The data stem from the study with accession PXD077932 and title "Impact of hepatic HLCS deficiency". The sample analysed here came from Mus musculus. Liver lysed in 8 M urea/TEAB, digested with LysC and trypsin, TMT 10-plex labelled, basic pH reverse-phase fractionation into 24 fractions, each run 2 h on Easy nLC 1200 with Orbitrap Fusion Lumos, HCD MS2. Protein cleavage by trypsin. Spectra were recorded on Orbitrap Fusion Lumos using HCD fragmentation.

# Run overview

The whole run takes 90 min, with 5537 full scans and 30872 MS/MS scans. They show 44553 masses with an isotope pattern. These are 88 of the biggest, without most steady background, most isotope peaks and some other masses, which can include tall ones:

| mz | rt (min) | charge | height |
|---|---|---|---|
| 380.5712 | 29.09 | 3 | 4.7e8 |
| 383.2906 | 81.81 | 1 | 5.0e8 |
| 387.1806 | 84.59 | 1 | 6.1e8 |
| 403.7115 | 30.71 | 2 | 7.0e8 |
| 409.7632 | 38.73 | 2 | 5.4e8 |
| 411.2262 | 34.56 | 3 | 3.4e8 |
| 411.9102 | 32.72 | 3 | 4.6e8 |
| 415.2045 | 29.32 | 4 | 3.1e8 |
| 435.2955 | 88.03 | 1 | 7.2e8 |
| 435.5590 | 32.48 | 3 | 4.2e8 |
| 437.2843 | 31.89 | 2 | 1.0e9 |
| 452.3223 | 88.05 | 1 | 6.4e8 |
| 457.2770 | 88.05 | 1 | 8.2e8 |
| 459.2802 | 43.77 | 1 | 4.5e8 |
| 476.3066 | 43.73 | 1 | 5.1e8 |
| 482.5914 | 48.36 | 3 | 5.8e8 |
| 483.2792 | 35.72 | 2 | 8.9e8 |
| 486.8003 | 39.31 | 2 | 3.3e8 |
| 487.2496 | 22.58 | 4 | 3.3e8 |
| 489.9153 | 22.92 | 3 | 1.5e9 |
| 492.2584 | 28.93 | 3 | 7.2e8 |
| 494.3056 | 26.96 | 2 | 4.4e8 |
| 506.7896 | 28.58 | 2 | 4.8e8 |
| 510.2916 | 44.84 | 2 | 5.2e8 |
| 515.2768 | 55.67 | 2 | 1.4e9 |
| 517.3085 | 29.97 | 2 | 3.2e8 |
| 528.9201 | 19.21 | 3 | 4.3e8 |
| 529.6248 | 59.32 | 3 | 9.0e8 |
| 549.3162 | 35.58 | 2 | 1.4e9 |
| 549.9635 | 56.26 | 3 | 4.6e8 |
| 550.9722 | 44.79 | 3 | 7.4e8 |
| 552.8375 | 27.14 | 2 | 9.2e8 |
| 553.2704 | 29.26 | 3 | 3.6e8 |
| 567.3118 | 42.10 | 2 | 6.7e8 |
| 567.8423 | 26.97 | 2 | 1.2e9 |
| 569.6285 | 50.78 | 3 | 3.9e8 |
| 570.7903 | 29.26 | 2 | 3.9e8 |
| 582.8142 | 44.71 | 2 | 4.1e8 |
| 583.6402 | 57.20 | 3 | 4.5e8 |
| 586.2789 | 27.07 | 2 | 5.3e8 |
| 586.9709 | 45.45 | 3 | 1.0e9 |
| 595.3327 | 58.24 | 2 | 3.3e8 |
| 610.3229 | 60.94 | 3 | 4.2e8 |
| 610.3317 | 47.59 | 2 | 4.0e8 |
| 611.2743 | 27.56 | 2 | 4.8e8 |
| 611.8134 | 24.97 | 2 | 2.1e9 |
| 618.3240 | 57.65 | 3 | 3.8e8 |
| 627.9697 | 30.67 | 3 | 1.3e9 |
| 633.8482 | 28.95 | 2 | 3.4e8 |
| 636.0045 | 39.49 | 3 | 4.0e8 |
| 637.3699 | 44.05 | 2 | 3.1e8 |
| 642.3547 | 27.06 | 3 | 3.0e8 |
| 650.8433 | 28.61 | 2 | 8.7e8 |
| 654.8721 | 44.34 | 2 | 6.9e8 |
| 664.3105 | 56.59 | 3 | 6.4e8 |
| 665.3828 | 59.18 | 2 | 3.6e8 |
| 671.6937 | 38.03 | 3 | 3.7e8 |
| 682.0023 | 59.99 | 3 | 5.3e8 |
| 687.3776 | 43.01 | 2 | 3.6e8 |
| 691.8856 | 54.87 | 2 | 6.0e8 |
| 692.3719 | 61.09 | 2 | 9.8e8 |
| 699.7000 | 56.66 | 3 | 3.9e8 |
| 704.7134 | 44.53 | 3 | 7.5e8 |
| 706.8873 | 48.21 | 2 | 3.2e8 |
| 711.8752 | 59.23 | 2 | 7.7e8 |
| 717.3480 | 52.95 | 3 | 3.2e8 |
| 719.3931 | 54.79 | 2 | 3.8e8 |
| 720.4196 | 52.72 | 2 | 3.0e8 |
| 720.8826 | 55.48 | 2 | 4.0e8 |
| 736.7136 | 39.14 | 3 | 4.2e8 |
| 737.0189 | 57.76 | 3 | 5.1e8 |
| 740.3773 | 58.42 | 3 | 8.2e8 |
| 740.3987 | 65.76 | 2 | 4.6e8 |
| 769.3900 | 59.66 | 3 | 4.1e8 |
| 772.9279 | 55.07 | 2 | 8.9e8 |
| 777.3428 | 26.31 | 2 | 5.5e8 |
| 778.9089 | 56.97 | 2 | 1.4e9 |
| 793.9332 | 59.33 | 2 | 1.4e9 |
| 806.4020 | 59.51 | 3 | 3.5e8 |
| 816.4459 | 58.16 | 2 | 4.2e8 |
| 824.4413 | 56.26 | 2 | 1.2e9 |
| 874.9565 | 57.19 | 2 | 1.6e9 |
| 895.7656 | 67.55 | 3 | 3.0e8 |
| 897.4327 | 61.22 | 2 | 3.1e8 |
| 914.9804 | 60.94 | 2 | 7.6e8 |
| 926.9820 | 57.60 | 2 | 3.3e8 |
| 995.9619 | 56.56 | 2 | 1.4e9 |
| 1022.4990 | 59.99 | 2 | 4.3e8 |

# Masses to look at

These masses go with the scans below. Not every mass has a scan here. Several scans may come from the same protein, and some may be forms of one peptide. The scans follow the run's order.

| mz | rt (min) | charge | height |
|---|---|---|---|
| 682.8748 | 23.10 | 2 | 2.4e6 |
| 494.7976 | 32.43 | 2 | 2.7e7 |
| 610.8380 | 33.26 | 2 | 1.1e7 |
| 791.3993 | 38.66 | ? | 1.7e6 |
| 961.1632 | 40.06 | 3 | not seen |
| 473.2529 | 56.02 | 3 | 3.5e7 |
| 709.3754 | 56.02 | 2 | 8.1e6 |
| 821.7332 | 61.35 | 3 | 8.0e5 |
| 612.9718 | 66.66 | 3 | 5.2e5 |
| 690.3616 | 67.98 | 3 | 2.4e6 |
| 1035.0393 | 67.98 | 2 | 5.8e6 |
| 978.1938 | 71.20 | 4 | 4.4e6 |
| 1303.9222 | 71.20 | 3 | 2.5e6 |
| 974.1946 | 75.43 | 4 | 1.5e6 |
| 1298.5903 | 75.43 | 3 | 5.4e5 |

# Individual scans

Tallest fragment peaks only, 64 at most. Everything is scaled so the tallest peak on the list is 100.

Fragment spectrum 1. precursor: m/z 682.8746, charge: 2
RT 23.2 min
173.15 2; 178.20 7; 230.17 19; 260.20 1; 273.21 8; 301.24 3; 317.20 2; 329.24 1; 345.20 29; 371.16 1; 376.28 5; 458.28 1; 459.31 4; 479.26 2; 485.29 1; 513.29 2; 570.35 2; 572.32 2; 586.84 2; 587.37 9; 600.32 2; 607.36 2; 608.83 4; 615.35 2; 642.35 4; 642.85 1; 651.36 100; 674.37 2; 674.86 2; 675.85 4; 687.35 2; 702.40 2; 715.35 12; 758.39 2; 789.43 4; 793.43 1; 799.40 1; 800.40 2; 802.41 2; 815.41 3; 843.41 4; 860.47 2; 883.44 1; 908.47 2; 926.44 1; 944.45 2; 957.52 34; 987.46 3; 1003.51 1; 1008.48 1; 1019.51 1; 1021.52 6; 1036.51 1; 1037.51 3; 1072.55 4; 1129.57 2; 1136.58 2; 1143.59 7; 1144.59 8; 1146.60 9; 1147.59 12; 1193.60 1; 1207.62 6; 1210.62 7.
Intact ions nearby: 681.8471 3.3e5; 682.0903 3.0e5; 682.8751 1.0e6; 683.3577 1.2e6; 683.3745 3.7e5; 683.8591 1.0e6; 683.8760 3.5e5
Peak identities: 230.17 tag ion, 301.24 a1, 329.24 b1, 376.28 y1, 458.28 b2, 572.32 b3, 607.36 y4, 674.37 precursor-NH3^2+, 674.86 precursor-NH3^2+ 13C, 758.39 b5, 793.43 y6, 1036.51 y8
Leading candidate: [TMT6plex]-VENGESGSK[TMT6plex] (probable)
From: Myosin light chain kinase, smooth muscle (Mylk, Q6PDN3)
Probable co-eluting peptide: [TMT6plex]-DPASDQM[Oxidation]K[TMT6plex], 2+, precursor 683.36. Ions: 513.29 b3, 600.32 b4, 715.35 b5, 843.41 b6, 1021.52 y7

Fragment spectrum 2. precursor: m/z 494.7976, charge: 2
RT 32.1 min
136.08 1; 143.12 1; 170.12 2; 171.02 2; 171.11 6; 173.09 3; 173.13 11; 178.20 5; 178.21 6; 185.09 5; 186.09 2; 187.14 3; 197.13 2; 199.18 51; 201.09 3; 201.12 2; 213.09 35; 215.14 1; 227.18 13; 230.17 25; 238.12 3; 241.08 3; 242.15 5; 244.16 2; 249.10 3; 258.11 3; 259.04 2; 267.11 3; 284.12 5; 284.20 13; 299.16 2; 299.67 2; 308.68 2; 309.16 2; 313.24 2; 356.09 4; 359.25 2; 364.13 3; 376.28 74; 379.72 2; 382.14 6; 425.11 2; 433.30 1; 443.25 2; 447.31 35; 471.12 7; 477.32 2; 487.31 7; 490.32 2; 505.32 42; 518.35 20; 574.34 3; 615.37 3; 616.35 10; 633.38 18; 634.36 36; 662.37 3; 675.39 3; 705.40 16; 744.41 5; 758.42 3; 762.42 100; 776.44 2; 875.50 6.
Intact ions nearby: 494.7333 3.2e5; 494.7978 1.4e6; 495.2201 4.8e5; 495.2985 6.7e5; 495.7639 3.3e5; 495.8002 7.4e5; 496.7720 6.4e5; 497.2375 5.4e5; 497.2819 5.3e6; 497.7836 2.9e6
Peak identities: 143.12 int(LG-CO), 171.11 int(LG), 173.09 int(AE-CO), 199.18 a2, 201.09 int(AE), 227.18 b2, 230.17 tag ion, 242.15 int(LGA), 258.11 int(GAE), 284.20 b3, 359.25 y1-NH3, 376.28 y1, 487.31 y2-H2O, 505.32 y2, 616.35 y3-H2O, 634.36 y3, 705.40 y4, 744.41 y5-H2O, 762.42 y5, 875.50 y6
Leading candidate: LLGAEEK[TMT6plex] (probable)
From: Epidermal growth factor receptor (Egfr, Q01279) (or a close relative)

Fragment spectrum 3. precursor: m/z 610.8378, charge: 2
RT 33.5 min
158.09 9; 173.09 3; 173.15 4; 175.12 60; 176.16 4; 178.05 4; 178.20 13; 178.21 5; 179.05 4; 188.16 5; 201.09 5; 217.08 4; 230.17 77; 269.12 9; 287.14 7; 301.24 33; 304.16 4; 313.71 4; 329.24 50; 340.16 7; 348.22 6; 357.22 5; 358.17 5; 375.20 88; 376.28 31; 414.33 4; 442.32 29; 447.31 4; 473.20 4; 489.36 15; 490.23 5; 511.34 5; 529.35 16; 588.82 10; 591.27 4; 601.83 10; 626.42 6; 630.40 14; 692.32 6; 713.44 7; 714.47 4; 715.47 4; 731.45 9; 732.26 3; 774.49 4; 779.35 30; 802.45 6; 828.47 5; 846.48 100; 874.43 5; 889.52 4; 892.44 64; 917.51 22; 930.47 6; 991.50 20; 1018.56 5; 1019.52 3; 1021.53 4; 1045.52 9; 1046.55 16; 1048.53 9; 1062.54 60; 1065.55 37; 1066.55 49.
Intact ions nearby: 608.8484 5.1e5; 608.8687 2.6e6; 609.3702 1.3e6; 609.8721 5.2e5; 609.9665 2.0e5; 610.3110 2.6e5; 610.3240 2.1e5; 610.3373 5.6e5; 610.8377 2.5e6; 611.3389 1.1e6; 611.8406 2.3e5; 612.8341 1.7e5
Peak identities: 158.09 y1-NH3, 173.09 int(AE-CO), 175.12 y1, 201.09 int(AE), 217.08 int(TD), 230.17 tag ion, 287.14 y2-NH3, 301.24 a1, 304.16 y2, 329.24 b1, 358.17 y3-NH3, 375.20 y3, 414.33 a2, 442.32 b2, 473.20 y4-NH3, 490.23 y4, 511.34 b3-H2O, 529.35 b3, 591.27 y5, 601.83 precursor-H2O^2+, 630.40 b4, 692.32 y6, 713.44 b5-H2O, 731.45 b5, 779.35 y7, 828.47 b6-H2O, 846.48 b6, 874.43 y8-H2O, 889.52 a7, 892.44 y8, 917.51 b7, 1018.56 a8, 1046.55 b8
Leading candidate: [TMT6plex]-VISTTDAER (secure)
From: Phosphoacetylglucosamine mutase (Pgm3, Q9CYR6)

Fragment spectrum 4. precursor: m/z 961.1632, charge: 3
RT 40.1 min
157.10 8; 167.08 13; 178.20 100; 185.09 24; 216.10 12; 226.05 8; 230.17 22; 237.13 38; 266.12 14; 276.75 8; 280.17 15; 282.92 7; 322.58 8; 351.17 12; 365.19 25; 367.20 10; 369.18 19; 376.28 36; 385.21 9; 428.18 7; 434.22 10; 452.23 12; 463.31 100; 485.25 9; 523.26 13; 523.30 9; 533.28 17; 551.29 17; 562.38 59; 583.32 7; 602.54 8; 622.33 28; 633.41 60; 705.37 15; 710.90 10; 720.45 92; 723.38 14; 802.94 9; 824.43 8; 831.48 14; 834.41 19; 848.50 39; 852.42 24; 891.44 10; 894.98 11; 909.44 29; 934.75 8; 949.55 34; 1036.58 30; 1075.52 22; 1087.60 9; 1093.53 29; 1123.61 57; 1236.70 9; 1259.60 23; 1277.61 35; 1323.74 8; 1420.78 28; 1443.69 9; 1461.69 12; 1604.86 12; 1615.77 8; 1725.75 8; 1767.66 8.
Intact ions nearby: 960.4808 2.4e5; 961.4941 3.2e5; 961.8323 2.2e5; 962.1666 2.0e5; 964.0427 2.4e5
Peak identities: 157.10 int(PS-CO), 167.08 int(PS-H2O), 185.09 int(PS), 216.10 int(QS), 230.17 tag ion, 237.13 b2, 266.12 int(HQ), 365.19 b3, 369.18 int(PSPS), 376.28 y1, 385.21 int(SPSL), 434.22 b4-H2O, 452.23 b4, 463.31 y2, 523.30 a5, 533.28 b5-H2O, 551.29 b5, 562.38 y3, 622.33 b6, 633.41 y4, 705.37 b7-H2O, 710.90 y12^2+, 720.45 y5, 723.38 b7, 802.94 y14^2+, 824.43 a8, 831.48 y6-NH3, 834.41 b8-H2O, 848.50 y6, 852.42 b8, 891.44 b9-H2O, 894.98 y16^2+, 909.44 b9, 949.55 y7, 1036.58 y8, 1075.52 b11-H2O, 1093.53 b11, 1123.61 y9, 1236.70 y10, 1259.60 b13-H2O, 1277.61 b13, 1323.74 y11, 1420.78 y12, 1443.69 b15-H2O, 1461.69 b15, 1604.86 y14
Leading candidate: VHQSVATEGPSPSPSPSLSSTQSAVSK[TMT6plex] (secure)
From: NADH dehydrogenase [ubiquinone] iron-sulfur protein 7, mitochondrial (Ndufs7, Q9DC70)

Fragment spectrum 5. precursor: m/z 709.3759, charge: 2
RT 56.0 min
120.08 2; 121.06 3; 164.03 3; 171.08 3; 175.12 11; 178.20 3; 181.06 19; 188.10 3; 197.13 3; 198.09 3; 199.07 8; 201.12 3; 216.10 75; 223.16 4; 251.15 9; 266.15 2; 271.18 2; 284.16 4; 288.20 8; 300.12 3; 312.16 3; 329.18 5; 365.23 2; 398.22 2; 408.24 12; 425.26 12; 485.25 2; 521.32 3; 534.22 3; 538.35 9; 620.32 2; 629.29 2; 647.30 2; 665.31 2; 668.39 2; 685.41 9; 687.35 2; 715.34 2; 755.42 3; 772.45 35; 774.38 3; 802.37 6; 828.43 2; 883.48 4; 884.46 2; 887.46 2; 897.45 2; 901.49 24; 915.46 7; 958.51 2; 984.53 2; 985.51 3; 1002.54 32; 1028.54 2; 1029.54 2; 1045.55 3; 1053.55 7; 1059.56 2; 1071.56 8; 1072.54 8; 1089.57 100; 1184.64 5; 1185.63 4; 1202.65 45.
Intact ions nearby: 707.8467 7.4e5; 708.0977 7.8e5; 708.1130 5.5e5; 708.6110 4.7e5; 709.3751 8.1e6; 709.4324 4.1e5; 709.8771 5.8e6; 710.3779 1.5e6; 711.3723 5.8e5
Peak identities: 120.08 imm(F), 175.12 y1, 188.10 a2, 198.09 b2-H2O, 199.07 b2-NH3, 201.12 int(IS), 216.10 b2, 223.16 int(LH-CO), 251.15 int(LH), 271.18 y2-NH3, 288.20 y2, 312.16 b3-NH3, 329.18 b3, 398.22 int(FLH), 408.24 y3-NH3, 425.26 y3, 485.25 int(SFLH), 521.32 y4-NH3, 538.35 y4, 668.39 y5-NH3, 685.41 y5, 755.42 y6-NH3, 772.45 y6, 883.48 y7-H2O, 884.46 y7-NH3, 901.49 y7, 984.53 y8-H2O, 985.51 y8-NH3, 1002.54 y8, 1071.56 y9-H2O, 1072.54 y9-NH3, 1089.57 y9, 1184.64 y10-H2O, 1185.63 y10-NH3, 1202.65 y10
Leading candidate: SQISTESFLHLR (secure)
From: 5-oxoprolinase (Oplah, Q8K010)

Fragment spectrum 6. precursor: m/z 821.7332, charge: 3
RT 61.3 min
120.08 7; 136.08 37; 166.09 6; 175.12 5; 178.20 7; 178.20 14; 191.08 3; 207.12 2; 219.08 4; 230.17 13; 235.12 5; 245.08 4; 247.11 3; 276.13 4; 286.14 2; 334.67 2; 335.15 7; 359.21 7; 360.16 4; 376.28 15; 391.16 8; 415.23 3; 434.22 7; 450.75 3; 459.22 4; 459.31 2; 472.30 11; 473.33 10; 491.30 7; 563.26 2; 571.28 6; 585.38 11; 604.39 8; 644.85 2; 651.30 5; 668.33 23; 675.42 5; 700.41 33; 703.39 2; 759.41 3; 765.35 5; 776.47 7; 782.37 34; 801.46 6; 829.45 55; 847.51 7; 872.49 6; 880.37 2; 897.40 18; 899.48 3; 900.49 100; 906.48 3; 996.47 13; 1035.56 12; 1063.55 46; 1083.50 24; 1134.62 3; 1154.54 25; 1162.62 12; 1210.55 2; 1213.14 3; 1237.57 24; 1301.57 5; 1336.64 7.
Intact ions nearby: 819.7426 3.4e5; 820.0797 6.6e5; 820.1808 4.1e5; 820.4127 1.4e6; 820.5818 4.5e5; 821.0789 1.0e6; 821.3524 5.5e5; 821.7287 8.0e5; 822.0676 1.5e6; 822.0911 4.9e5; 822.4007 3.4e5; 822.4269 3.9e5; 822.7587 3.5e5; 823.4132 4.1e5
Peak identities: 136.08 imm(Y), 175.12 y1, 191.08 int(M[Oxidation]A-CO), 207.12 int(PH-CO), 219.08 int(M[Oxidation]A), 230.17 tag ion, 235.12 int(PH), 245.08 int(DE), 247.11 int(VM[Oxidation]), 286.14 y4^2+, 334.67 y5^2+, 335.15 y2, 359.21 b1, 434.22 y3, 472.30 b2, 571.28 y4, 585.38 b3, 668.33 y5, 700.41 b4, 765.35 y6-NH3, 782.37 y6, 801.46 a5, 829.45 b5, 872.49 a6, 880.37 y7-NH3, 897.40 y7, 900.49 b6, 996.47 y8, 1035.56 a7, 1063.55 b7, 1083.50 y9, 1134.62 a8, 1154.54 y10, 1162.62 b8, 1237.57 y11-CH4SO, 1301.57 y11, 1336.64 y12-CH4SO
Leading candidate: [TMT6plex]-EILDEAYVM[Oxidation]ASVDNPHVC[Carbamidomethyl]R (secure)
From: Epidermal growth factor receptor (Egfr, Q01279)

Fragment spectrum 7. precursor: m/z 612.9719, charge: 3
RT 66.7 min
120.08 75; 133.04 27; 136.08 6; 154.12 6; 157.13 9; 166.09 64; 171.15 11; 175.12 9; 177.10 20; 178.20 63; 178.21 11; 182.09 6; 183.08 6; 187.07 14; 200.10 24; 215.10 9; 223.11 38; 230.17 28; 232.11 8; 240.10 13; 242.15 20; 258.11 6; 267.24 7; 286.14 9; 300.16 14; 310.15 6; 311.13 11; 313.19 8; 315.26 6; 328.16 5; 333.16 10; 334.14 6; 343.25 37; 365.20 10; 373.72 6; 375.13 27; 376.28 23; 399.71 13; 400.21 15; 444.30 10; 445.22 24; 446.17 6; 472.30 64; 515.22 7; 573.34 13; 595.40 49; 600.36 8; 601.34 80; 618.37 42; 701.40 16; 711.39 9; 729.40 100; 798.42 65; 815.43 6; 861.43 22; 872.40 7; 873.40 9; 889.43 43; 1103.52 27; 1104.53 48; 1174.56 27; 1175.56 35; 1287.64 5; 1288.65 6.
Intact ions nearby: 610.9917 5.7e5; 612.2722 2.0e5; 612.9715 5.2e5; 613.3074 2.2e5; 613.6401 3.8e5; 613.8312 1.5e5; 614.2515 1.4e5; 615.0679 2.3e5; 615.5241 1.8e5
Peak identities: 120.08 imm(F), 133.04 imm(C(cam)), 166.09 y1, 187.07 int(DA), 200.10 int(QA), 215.10 int(VD), 223.11 y2, 230.17 tag ion, 240.10 int(EQ-H2O), 242.15 int(LQ), 258.11 int(EQ), 286.14 int(VDA), 300.16 int(DAL), 313.19 int(ALQ), 315.26 a1, 328.16 int(QAQ), 333.16 y3-H2O, 334.14 y3-NH3, 343.25 b1, 375.13 int(C[Carbamidomethyl]VD), 444.30 a2, 446.17 int(C[Carbamidomethyl]VDA), 472.30 b2, 573.34 a3, 601.34 b3, 701.40 a4, 711.39 b4-H2O, 729.40 b4, 861.43 a5, 872.40 b5-NH3, 889.43 b5, 1103.52 b7, 1174.56 b8, 1175.56 b8 13C, 1287.64 b9, 1288.65 b9 13C
Leading candidate: [TMT6plex]-LEEQC[Carbamidomethyl]VDALQAQGF (secure)
From: 5-oxoprolinase (Oplah, Q8K010)

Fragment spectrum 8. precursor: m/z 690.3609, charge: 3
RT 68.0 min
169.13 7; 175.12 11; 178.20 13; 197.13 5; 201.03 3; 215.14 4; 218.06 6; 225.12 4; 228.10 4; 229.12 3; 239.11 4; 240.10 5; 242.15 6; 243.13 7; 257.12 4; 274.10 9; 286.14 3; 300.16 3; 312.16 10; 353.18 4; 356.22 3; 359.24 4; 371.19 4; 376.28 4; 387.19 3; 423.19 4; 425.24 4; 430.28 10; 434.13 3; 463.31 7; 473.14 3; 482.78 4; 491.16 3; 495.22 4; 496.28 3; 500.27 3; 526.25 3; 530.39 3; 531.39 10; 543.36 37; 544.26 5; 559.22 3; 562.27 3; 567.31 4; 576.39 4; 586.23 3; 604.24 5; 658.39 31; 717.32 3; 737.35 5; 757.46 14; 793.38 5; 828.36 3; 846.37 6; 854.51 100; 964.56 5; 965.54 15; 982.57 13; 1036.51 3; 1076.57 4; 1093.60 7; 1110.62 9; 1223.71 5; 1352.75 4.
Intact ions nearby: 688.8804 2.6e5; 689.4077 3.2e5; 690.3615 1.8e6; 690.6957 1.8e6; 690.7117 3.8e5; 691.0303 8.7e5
Peak identities: 169.13 int(PV-CO), 175.12 y1, 197.13 int(PV), 215.14 int(LE-CO), 218.06 b2, 225.12 int(LE-H2O), 229.12 int(DL), 242.15 int(IQ), 243.13 int(LE), 257.12 int(QQ), 274.10 int(TGD), 286.14 int(GDL), 300.16 int(DLA), 312.16 int(PVD), 353.18 int(EIQ-H2O), 356.22 int(LLE), 359.24 y3, 371.19 int(EIQ), 387.19 int(TGDL), 425.24 int(PVDL), 430.28 y4, 434.13 int(C[Carbamidomethyl]TGD), 473.14 b5-H2O, 482.78 y9-H2O^2+, 491.16 b5, 496.28 int(PVDLA), 543.36 y5, 567.31 int(PVDLAA), 586.23 b6-H2O, 604.24 b6, 658.39 y6, 717.32 b7, 757.46 y7, 828.36 b8-H2O, 846.37 b8, 854.51 y8, 964.56 y9-H2O, 965.54 y9-NH3, 982.57 y9, 1093.60 y10-NH3, 1110.62 y10, 1223.71 y11, 1352.75 y12
Leading candidate: GC[Carbamidomethyl]TGDLLEIQQPVDLAALR (secure)
From: 5-oxoprolinase (Oplah, Q8K010)

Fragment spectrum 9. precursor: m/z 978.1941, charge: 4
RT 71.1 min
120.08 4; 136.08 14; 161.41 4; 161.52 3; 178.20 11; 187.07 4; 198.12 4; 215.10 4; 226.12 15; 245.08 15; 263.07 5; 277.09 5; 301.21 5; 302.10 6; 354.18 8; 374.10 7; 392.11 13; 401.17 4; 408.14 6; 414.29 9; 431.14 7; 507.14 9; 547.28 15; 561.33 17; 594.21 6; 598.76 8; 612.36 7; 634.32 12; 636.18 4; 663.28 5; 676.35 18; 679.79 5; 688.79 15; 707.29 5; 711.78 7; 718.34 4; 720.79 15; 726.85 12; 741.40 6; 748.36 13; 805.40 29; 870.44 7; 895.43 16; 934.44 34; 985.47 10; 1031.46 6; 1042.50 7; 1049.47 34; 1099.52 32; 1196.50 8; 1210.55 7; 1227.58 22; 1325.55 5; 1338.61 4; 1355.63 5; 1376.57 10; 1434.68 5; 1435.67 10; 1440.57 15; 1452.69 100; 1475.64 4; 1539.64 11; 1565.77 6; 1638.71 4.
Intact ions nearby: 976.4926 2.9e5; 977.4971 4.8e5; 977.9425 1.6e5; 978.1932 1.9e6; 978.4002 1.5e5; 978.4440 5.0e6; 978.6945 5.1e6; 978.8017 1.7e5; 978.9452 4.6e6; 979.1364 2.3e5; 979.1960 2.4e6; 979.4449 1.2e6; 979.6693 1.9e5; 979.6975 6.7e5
Peak identities: 120.08 imm(F), 136.08 imm(Y), 187.07 int(DA), 198.12 int(PQ-CO), 215.10 int(DV), 226.12 int(PQ), 245.08 int(DE), 263.07 int(M[Oxidation]D), 277.09 int(M[Oxidation]E), 301.21 b1, 302.10 int(DAD), 354.18 int(PQQ), 374.10 int(M[Oxidation]DE-H2O), 392.11 int(M[Oxidation]DE), 401.17 int(VDAD), 408.14 int(DEY), 414.29 b2, 431.14 int(DADE), 507.14 int(DM[Oxidation]ED), 547.28 y5, 561.33 b3, 612.36 b4-CH4SO, 634.32 y6, 676.35 b4, 718.34 y13-NH3^2+, 726.85 y13^2+, 741.40 b5-CH4SO, 748.36 y7, 805.40 b5, 870.44 b6-CH4SO, 895.43 y8, 934.44 b6, 985.47 b7-CH4SO, 1031.46 b7-H2O, 1042.50 y9, 1049.47 b7, 1099.52 y10, 1196.50 b8, 1210.55 y11-NH3, 1227.58 y11, 1325.55 b9, 1338.61 y12-NH3, 1355.63 y12, 1376.57 b10-CH4SO, 1434.68 y13-H2O, 1435.67 y13-NH3, 1440.57 b10, 1452.69 y13, 1475.64 b11-CH4SO, 1539.64 b11, 1565.77 y14, 1638.71 b12
Leading candidate: [TMT6plex]-ALM[Oxidation]DEEDM[Oxidation]EDVVDADEYLIPQQGFFNSPSTSR (secure)
From: Epidermal growth factor receptor (Egfr, Q01279)

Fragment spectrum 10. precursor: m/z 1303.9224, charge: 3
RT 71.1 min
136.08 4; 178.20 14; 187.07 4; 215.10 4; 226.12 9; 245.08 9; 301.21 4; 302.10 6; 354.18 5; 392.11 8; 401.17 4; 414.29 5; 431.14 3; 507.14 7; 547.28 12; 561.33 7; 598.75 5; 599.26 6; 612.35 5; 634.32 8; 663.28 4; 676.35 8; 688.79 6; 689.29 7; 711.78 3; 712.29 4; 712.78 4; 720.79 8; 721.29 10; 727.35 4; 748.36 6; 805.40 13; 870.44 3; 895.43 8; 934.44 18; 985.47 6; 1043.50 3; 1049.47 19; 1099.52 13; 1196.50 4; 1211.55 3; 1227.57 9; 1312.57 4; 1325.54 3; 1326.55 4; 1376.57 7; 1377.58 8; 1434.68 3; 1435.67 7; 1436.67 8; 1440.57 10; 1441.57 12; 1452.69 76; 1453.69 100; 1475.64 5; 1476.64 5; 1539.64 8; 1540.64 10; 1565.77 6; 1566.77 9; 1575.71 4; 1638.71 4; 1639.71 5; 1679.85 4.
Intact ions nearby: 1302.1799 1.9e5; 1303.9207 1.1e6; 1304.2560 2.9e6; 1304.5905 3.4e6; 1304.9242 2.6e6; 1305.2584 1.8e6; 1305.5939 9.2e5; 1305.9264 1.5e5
Same neutral mass as scan 9, at another charge and at about the same time. Recurring here: that scan's y5, y6, y7, y8, y10, y11, y13 and y14.
Peak identities: 136.08 imm(Y), 187.07 int(DA), 215.10 int(DV), 226.12 int(PQ), 245.08 int(DE), 301.21 b1, 302.10 int(DAD), 354.18 int(PQQ), 392.11 int(M[Oxidation]DE), 401.17 int(VDAD), 414.29 b2, 431.14 int(DADE), 507.14 int(DM[Oxidation]ED), 547.28 y5, 561.33 b3, 612.35 b4-CH4SO, 634.32 y6, 676.35 b4, 748.36 y7, 805.40 b5, 870.44 b6-CH4SO, 895.43 y8, 934.44 b6, 985.47 b7-CH4SO, 1043.50 y18^2+, 1049.47 b7, 1099.52 y10, 1196.50 b8, 1227.57 y11, 1325.54 b9, 1326.55 b9 13C, 1376.57 b10-CH4SO, 1377.58 b10-CH4SO 13C, 1434.68 y13-H2O, 1435.67 y13-NH3, 1436.67 y13-NH3 13C, 1440.57 b10, 1441.57 b10 13C, 1452.69 y13, 1453.69 y13 13C, 1475.64 b11-CH4SO, 1476.64 b11-CH4SO 13C, 1539.64 b11, 1540.64 b11 13C, 1565.77 y14, 1566.77 y14 13C, 1638.71 b12, 1639.71 b12 13C
Leading candidate: [TMT6plex]-ALM[Oxidation]DEEDM[Oxidation]EDVVDADEYLIPQQGFFNSPSTSR (secure)
From: Epidermal growth factor receptor (Egfr, Q01279)

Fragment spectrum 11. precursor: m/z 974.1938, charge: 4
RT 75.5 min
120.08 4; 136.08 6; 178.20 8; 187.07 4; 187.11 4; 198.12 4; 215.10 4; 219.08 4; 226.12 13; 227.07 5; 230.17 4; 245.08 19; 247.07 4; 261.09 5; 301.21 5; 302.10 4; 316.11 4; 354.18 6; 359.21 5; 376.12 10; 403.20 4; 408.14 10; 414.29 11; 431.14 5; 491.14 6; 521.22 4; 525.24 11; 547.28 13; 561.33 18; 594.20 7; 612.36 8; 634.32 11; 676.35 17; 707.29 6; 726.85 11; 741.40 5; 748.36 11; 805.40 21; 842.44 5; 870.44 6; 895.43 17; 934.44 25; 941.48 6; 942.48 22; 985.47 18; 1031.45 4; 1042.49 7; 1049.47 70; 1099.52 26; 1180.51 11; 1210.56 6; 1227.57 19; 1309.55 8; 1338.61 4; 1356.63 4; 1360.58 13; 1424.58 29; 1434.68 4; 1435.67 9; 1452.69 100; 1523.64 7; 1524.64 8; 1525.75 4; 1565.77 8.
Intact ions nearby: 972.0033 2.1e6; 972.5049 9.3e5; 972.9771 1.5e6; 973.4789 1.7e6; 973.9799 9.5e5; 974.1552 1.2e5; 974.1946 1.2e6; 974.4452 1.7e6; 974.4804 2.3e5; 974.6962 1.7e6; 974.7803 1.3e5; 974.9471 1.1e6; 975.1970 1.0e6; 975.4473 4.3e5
Against scan 10, the neutral mass is about 16.00 Da lighter. The peaks in common include that scan's y5, y6, y7, y8, y10, y11, y13 and y14. Shifted by that mass: that scan's b8 to 1180.51, b9 to 1309.55, b10 to 1424.58, b11 to 1523.64.
Peak identities: 120.08 imm(F), 136.08 imm(Y), 187.07 int(DA), 187.11 int(DV-CO), 198.12 int(PQ-CO), 215.10 int(DV), 219.08 int(DM-CO), 226.12 int(PQ), 227.07 int(DE-H2O), 230.17 tag ion, 245.08 int(DE), 247.07 int(DM), 261.09 int(ME), 301.21 b1, 302.10 int(DAD), 316.11 int(ADE), 354.18 int(PQQ), 376.12 int(EDM), 408.14 int(DEY), 414.29 b2, 431.14 int(DADE), 491.14 int(DMED), 521.22 int(DEYL), 547.28 y5, 561.33 b3, 612.36 b4-CH4SO, 634.32 y6, 676.35 b4, 726.85 y13^2+, 741.40 b5-CH4SO, 748.36 y7, 805.40 b5, 870.44 b6-CH4SO, 895.43 y8, 934.44 b6, 985.47 b7-CH4SO, 1031.45 b7-H2O, 1042.49 y9, 1049.47 b7, 1099.52 y10, 1180.51 b8, 1210.56 y11-NH3, 1227.57 y11, 1309.55 b9, 1338.61 y12-NH3, 1360.58 b10-CH4SO, 1424.58 b10, 1434.68 y13-H2O, 1435.67 y13-NH3, 1452.69 y13, 1523.64 b11, 1524.64 b11 13C, 1565.77 y14
Leading candidate: [TMT6plex]-ALM[Oxidation]DEEDMEDVVDADEYLIPQQGFFNSPSTSR (secure)
From: Epidermal growth factor receptor (Egfr, Q01279)

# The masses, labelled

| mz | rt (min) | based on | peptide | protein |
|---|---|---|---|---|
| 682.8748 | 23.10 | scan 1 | [TMT6plex]-VENGESGSK[TMT6plex] | Mylk |
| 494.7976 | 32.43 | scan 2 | LLGAEEK[TMT6plex] | Egfr (or a close relative) |
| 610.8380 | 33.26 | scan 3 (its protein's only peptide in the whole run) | [TMT6plex]-VISTTDAER | Pgm3 (rests on one peptide) |
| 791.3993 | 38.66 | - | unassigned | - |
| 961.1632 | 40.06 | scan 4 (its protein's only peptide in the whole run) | VHQSVATEGPSPSPSPSLSSTQSAVSK[TMT6plex] | Ndufs7 (rests on one peptide) |
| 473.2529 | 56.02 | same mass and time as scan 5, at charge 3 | SQISTESFLHLR | Oplah |
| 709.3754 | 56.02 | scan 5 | SQISTESFLHLR | Oplah |
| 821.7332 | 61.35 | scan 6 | [TMT6plex]-EILDEAYVM[Oxidation]ASVDNPHVC[Carbamidomethyl]R | Egfr |
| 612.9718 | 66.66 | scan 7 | [TMT6plex]-LEEQC[Carbamidomethyl]VDALQAQGF | Oplah |
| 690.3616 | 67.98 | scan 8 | GC[Carbamidomethyl]TGDLLEIQQPVDLAALR | Oplah |
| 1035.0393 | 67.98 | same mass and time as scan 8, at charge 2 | GC[Carbamidomethyl]TGDLLEIQQPVDLAALR | Oplah |
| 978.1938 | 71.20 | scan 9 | [TMT6plex]-ALM[Oxidation]DEEDM[Oxidation]EDVVDADEYLIPQQGFFNSPSTSR | Egfr |
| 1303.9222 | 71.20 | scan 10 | [TMT6plex]-ALM[Oxidation]DEEDM[Oxidation]EDVVDADEYLIPQQGFFNSPSTSR | Egfr |
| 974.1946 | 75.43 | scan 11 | [TMT6plex]-ALM[Oxidation]DEEDMEDVVDADEYLIPQQGFFNSPSTSR | Egfr |
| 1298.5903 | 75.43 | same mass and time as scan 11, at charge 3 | [TMT6plex]-ALM[Oxidation]DEEDMEDVVDADEYLIPQQGFFNSPSTSR | Egfr |

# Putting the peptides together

- Scans 2, 6, 9, 10 and 11: 3 peptides of Epidermal growth factor receptor (Egfr, Q01279). These scans cover residues 760-778, 863-869 and 1002-1033 of its 1210 residues. 1 of the peptides could also come from a close relative.
- Scans 5, 7 and 8: 3 peptides of 5-oxoprolinase (Oplah, Q8K010). These scans cover residues 155-173, 554-567 and 570-581 of its 1288 residues.